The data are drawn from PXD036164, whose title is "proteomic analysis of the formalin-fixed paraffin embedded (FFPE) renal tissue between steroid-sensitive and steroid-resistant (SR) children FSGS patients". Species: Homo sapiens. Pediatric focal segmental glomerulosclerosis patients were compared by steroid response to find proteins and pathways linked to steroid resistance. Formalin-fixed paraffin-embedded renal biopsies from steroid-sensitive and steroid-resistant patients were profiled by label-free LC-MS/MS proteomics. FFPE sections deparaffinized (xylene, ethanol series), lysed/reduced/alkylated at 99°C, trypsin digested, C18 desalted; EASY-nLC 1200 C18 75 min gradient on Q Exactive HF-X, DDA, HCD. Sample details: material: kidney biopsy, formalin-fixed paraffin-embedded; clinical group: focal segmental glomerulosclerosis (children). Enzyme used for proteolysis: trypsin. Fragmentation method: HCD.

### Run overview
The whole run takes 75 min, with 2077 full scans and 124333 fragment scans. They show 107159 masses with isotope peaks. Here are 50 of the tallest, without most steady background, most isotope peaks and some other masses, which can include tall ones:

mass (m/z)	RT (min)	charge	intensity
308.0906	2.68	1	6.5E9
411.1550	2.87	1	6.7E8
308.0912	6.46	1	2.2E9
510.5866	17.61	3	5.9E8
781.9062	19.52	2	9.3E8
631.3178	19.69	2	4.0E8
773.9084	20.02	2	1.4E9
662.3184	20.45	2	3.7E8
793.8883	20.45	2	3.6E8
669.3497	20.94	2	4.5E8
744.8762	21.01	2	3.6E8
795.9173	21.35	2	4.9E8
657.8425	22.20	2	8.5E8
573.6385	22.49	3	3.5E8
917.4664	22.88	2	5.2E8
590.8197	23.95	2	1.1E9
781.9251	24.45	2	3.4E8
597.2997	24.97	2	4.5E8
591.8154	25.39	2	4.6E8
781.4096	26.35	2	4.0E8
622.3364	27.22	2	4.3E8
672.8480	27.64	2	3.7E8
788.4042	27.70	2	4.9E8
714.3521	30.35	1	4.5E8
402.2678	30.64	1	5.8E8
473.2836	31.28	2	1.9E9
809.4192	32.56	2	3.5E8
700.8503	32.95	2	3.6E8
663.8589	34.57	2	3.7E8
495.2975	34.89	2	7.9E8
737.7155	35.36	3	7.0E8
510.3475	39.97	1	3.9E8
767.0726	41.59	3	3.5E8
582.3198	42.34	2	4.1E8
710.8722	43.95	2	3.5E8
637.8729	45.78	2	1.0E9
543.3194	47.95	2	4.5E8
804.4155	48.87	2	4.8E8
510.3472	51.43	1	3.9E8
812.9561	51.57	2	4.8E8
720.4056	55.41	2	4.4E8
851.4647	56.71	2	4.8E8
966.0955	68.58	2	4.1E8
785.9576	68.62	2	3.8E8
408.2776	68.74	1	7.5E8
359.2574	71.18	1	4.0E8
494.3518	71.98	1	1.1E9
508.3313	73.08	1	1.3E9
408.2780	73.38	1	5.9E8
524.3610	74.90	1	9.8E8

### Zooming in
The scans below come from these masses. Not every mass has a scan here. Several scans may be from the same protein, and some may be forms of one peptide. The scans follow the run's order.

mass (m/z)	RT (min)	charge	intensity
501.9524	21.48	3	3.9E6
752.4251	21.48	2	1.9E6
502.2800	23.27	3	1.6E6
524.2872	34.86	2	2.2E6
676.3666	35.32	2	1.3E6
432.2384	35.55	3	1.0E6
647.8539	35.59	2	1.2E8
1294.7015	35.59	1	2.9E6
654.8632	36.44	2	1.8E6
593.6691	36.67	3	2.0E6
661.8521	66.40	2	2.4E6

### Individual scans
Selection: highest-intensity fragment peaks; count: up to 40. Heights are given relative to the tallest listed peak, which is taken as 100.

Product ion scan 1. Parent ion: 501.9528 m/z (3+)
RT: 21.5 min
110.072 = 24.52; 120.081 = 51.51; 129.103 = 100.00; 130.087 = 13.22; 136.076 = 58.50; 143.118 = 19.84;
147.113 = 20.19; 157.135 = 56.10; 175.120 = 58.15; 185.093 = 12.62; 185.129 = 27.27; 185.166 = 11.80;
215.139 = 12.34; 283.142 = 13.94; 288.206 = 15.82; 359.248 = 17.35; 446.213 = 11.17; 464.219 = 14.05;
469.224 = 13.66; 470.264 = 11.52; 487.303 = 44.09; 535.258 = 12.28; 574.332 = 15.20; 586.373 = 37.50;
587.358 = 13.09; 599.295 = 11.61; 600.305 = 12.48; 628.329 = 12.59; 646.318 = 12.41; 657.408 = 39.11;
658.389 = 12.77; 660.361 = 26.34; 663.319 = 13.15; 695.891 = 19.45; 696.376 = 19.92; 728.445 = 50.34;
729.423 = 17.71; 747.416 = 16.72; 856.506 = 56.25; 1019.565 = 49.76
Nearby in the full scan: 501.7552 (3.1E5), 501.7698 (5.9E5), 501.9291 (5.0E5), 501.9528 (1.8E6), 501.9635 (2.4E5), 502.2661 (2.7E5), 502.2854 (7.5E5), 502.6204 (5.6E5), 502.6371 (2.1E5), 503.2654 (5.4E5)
Possible sequences: {"LAGDKYQAAVQALR": "99%"}
Protein: Serine hydroxymethyltransferase, cytosolic (SHMT1, P34896)
Fragment matches: 136.076 imm Y | 157.135 a2 | 175.120 y1 | 185.129 b2 | 288.206 y2 | 359.248 y3 | 464.219 internal GDKY | 470.264 y4-NH3 | 487.303 y4 | 574.332 y10^2+ | 586.373 y5 | 600.305 b12-NH3^2+ | 657.408 y6 | 660.361 y12^2+ | 695.891 y13^2+ | 728.445 y7 | 856.506 y8 | 1019.565 y9

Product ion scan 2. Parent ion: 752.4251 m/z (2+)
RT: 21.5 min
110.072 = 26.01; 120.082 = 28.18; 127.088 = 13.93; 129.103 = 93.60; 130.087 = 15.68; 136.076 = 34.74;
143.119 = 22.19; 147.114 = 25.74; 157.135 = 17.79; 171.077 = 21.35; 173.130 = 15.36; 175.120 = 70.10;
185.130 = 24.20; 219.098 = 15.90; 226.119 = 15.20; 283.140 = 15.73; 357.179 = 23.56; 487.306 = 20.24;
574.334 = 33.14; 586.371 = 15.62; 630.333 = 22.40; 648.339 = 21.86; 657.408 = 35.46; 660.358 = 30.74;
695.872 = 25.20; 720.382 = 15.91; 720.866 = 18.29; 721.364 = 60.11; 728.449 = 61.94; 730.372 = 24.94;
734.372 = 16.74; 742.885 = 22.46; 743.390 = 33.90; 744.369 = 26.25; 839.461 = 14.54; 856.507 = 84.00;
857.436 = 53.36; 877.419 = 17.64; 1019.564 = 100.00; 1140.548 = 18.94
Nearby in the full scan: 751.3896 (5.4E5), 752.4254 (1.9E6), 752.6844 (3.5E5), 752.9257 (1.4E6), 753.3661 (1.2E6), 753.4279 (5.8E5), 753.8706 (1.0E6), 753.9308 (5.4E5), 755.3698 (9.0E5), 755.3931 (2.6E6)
The same neutral mass as scan 1, in a different charge state and at about the same time. Recurring here: that scan's y4, y5, y6, y7, y8, y9, y10^2+ and y12^2+.
Possible sequences: {"LAGDKYQAAVQALR": "99%"}
Protein: Serine hydroxymethyltransferase, cytosolic (SHMT1, P34896)
Fragment matches: 136.076 imm Y | 157.135 a2 | 175.120 y1 | 185.130 b2 | 357.179 b4 | 487.306 y4 | 574.334 y10^2+ | 586.371 y5 | 630.333 b6-H2O | 648.339 b6 | 657.408 y6 | 660.358 y12^2+ | 695.872 y13^2+ | 728.449 y7 | 856.507 y8 | 1019.564 y9

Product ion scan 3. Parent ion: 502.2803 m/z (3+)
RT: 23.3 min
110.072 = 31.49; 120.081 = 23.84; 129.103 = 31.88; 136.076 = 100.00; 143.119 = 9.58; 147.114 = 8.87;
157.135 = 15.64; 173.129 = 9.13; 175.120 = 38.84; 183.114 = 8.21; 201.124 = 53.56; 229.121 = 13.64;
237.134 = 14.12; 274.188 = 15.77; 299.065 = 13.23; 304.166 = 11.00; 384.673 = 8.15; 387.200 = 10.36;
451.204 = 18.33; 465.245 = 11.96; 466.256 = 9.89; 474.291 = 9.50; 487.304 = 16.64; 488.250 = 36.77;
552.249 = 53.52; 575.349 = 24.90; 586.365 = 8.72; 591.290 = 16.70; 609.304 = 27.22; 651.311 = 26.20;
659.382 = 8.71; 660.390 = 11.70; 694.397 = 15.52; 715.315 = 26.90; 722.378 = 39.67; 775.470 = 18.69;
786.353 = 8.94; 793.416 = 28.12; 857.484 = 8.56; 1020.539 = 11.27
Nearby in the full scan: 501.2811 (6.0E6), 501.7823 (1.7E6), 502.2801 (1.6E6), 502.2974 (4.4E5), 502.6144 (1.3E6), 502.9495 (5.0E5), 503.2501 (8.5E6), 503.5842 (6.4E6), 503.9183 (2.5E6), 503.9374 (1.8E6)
Relative to scan 1, the neutral mass is about 0.98 Da heavier. Recurring here: scan 1's y1, y4 and y5. Moved by the same mass: that scan's y8 to 857.484, y9 to 1020.539.
Possible sequences: {"LAGDKYQ[Deamidated]AAVQALR": "70%", "other": "30%"}
Protein: Serine hydroxymethyltransferase, cytosolic (SHMT1, P34896), if the peptide is right
Fragment matches: 136.076 imm Y | 157.135 a2 | 175.120 y1 | 487.304 y4 | 586.365 y5 | 609.304 b12^2+ | 857.484 y8 | 1020.539 y9

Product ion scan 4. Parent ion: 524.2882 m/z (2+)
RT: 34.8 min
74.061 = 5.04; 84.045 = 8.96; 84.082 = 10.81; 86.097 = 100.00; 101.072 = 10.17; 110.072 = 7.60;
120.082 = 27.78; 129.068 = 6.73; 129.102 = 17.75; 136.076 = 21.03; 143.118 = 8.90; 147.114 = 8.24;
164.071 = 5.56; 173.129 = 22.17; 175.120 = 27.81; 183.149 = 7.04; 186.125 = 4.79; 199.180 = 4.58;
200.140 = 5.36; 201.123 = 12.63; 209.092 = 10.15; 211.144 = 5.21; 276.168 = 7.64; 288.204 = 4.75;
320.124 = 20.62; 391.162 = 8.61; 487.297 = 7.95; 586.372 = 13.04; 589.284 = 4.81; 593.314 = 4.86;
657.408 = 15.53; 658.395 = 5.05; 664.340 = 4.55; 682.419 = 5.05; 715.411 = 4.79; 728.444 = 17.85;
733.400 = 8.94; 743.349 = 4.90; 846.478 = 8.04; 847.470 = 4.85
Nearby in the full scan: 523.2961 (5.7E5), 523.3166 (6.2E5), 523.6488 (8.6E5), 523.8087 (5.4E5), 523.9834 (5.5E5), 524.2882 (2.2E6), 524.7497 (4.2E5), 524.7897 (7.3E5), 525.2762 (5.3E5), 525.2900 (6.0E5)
Relative to scan 2, the neutral mass is about 456.27 Da lighter. The peaks in common include scan 2's y1, y4, y5, y6 and y7.
Possible sequences: {"[Formyl]-YQAAVQALR": "85%", "other": "15%"}
Protein: Serine hydroxymethyltransferase, cytosolic (SHMT1, P34896)
Fragment matches: 84.045 imm Q-NH3 | 86.097 imm L/I | 101.072 imm Q | 136.076 imm Y | 164.071 a1 | 175.120 y1 | 288.204 y2 | 320.124 b2 | 391.162 b3 | 487.297 y4 | 586.372 y5 | 657.408 y6 | 728.444 y7 | 743.349 b7-NH3

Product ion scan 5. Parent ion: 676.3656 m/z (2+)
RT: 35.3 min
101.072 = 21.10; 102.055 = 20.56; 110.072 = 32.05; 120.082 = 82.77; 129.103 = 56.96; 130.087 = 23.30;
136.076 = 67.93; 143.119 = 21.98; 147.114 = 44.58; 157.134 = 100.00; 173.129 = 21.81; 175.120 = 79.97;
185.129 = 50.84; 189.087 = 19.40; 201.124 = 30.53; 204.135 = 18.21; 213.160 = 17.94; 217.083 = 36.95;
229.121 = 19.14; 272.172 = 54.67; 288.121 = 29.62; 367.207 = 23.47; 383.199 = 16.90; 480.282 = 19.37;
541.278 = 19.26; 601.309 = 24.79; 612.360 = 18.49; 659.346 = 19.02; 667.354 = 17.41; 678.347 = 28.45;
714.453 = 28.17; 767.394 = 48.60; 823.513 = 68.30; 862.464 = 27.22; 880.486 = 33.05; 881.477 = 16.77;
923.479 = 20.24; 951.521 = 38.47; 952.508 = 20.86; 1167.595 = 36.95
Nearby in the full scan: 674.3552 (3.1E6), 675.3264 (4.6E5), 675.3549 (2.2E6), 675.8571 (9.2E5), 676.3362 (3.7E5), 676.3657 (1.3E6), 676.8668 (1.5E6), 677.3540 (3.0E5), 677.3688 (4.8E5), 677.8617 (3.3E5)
Possible sequences: {"ALSEALTE[Carbamidomethyl]LGYK": "75%", "other": "25%"}
Protein: Serine hydroxymethyltransferase, cytosolic (SHMT1, P34896), if the peptide is right
Fragment matches: 102.055 imm E | 129.103 y1-H2O | 130.087 y1-NH3 | 136.076 imm Y | 147.114 y1 | 157.134 a2 | 185.129 b2 | 288.121 internal SEA | 383.199 b4-H2O | 480.282 y4 | 667.354 p-H2O^2+ | 767.394 y6 | 862.464 y7-H2O | 880.486 y7 | 951.521 y8 | 1167.595 y10

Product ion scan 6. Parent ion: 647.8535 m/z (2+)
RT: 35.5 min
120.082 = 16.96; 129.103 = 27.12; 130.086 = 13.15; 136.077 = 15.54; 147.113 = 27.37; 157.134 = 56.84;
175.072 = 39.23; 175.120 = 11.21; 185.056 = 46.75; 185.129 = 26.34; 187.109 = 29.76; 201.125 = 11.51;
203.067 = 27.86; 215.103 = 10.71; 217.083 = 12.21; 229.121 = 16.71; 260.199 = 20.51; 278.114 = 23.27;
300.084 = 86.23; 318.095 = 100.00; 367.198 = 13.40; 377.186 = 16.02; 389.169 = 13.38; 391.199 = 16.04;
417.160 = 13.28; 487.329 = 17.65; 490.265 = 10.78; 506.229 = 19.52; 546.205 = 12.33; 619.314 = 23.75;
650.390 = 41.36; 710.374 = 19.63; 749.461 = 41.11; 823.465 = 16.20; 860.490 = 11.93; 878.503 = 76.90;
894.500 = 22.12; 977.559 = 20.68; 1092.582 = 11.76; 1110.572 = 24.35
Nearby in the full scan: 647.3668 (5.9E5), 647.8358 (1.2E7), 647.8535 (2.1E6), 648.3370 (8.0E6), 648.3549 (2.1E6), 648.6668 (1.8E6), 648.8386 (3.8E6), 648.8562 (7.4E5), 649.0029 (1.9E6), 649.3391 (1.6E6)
Possible sequences: {"ALSEALTELGYK": "99%"}
Protein: Serine hydroxymethyltransferase, cytosolic (SHMT1, P34896)
Fragment matches: 129.103 y1-H2O | 130.086 y1-NH3 | 136.077 imm Y | 147.113 y1 | 157.134 a2 | 185.129 b2 | 367.198 y3 | 710.374 y6 | 823.465 y7 | 894.500 y8 | 1110.572 y10
Another precursor seems to contribute: DSDVEVYNIIK (2+), giving 203.067 b2 | 260.199 y2 | 318.095 b3 | 417.160 b4 | 487.329 y4 | 546.205 b5 | 650.390 y5 | 749.461 y6 | 878.503 y7

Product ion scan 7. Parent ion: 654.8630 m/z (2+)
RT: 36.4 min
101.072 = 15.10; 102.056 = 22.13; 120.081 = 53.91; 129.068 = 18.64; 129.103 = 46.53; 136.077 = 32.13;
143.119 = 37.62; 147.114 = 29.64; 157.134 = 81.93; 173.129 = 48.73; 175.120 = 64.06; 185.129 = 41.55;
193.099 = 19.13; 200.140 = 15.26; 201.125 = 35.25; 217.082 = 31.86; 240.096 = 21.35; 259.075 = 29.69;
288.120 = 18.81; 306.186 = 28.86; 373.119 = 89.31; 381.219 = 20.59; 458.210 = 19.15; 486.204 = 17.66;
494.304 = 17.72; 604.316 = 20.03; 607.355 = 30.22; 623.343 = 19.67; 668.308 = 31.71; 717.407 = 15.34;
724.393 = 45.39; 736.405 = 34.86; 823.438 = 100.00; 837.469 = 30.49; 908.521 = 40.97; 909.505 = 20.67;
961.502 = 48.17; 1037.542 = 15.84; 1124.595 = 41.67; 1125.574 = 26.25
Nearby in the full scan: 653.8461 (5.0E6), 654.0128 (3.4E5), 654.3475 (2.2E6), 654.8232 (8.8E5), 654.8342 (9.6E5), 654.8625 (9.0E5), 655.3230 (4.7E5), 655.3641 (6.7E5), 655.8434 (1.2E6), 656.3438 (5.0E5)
Possible sequences: not identified

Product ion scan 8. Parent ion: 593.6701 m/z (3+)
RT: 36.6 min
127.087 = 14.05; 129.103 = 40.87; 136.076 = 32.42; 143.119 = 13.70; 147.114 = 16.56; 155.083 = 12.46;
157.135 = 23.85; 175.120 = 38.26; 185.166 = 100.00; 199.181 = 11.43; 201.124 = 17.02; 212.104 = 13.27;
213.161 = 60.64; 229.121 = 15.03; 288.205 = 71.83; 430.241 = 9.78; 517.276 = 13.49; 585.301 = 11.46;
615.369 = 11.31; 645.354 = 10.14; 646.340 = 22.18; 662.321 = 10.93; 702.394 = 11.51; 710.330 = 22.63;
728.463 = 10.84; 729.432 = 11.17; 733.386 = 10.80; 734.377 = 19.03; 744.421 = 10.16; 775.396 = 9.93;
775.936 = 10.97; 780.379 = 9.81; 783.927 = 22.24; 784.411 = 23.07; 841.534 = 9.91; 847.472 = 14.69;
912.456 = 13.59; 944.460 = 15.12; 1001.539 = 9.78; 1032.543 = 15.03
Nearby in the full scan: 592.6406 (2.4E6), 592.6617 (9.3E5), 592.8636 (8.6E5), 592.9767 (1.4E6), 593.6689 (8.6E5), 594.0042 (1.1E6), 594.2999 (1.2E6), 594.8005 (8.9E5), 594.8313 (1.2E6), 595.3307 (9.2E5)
Possible sequences: {"IVTGGSDNH[Carbamidomethyl]LILVDLR": "30%", "IVTGGSD[Carbamidomethyl]NHLILVDLR": "5%", "other": "65%"}
Same sequence; the site is what is uncertain.
Protein: Serine hydroxymethyltransferase, cytosolic (SHMT1, P34896), if the peptide is right
Fragment matches (best match): 175.120 y1 | 185.166 a2 | 201.124 internal VT | 213.161 b2 | 229.121 internal DL | 288.205 y2 | 728.463 y6 | 733.386 y13^2+ | 775.396 y14-NH3^2+ | 783.927 y14^2+ | 841.534 y7

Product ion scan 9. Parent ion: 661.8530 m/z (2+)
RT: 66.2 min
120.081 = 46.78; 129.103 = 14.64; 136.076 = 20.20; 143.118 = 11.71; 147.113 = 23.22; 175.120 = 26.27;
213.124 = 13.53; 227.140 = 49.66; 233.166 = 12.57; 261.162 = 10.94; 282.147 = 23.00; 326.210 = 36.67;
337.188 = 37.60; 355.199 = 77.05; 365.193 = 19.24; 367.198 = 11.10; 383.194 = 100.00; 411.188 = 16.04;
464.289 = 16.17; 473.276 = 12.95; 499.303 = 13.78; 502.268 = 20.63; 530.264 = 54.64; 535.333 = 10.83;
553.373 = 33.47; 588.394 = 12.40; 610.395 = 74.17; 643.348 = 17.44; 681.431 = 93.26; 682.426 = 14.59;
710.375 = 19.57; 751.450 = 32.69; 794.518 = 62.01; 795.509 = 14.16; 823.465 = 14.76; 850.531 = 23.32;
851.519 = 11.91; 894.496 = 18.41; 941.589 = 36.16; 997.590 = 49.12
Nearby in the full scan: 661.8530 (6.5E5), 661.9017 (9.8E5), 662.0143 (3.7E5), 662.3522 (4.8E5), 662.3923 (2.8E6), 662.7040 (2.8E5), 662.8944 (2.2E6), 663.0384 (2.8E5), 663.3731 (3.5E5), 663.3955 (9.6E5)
Possible sequences: {"[Formyl]-ALSEALTELGYK": "35%", "other": "65%"}
Protein: Serine hydroxymethyltransferase, cytosolic (SHMT1, P34896), if the peptide is right
Fragment matches: 129.103 y1-H2O | 136.076 imm Y | 147.113 y1 | 213.124 b2 | 282.147 b3-H2O | 367.198 y3 | 411.188 b4-H2O | 710.375 y6 | 823.465 y7 | 894.496 y8

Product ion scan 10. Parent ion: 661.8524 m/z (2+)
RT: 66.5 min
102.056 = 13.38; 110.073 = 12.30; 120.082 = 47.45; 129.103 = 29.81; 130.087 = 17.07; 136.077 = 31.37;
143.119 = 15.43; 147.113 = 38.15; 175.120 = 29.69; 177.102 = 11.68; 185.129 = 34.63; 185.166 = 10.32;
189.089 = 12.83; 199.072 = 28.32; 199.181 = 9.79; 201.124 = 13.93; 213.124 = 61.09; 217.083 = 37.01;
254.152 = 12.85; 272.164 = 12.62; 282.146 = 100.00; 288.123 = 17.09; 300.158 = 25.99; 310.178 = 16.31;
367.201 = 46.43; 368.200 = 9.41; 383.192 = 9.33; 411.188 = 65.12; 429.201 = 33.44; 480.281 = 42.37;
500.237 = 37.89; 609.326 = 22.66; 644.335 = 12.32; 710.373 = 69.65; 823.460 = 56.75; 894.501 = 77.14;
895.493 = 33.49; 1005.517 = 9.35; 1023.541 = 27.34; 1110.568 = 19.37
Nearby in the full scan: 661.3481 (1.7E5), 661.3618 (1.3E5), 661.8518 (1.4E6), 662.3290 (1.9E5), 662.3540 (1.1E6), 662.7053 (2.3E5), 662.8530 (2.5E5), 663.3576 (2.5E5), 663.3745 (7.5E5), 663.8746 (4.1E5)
Compared with scan 6, the neutral mass is about 28.00 Da heavier. Recurring here: that scan's y1, y3, y6, y7, y8 and y10. Shifted by that mass: that scan's b2 to 213.124.
Possible sequences: {"[Formyl]-ALSEALTELGYK": "90%"}
Protein: Serine hydroxymethyltransferase, cytosolic (SHMT1, P34896)
Fragment matches: 102.056 imm E | 129.103 y1-H2O | 130.087 y1-NH3 | 136.077 imm Y | 147.113 y1 | 185.129 a2 | 189.089 internal SE-CO | 199.072 internal SE-H2O | 201.124 internal LS | 213.124 b2 | 217.083 internal SE | 272.164 a3 | 282.146 b3-H2O | 288.123 internal SEA | 300.158 b3 | 310.178 y2 | 367.201 y3 | 411.188 b4-H2O | 429.201 b4 | 480.281 y4 | 500.237 b5 | 609.326 y5 | 710.373 y6 | 823.460 y7 | 894.501 y8 | 1005.517 y9-H2O | 1023.541 y9 | 1110.568 y10

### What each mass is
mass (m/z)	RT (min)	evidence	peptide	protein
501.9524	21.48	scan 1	LAGDKYQAAVQALR	SHMT1
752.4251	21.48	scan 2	LAGDKYQAAVQALR	SHMT1
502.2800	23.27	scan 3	LAGDKYQ[Deamidated]AAVQALR (uncertain)	SHMT1, if the peptide is right
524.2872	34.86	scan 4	[Formyl]-YQAAVQALR	SHMT1
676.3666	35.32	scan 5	ALSEALTE[Carbamidomethyl]LGYK (uncertain)	SHMT1, if the peptide is right
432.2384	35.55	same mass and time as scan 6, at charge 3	ALSEALTELGYK	SHMT1
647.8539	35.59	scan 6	ALSEALTELGYK	SHMT1
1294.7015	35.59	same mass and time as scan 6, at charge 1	ALSEALTELGYK	SHMT1
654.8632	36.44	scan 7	unassigned	-
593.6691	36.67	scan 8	IVTGGSDNH[Carbamidomethyl]LILVDLR (only a guess)	SHMT1, if the peptide is right
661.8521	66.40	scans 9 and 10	[Formyl]-ALSEALTELGYK	SHMT1

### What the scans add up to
- Scans 1, 2, 4, 6 and 10: 3 peptides of Serine hydroxymethyltransferase, cytosolic (SHMT1, P34896). These scans cover residues 337-348 and 452-465 of its 483 residues. Scans 3, 5, 8 and 9 may belong here too.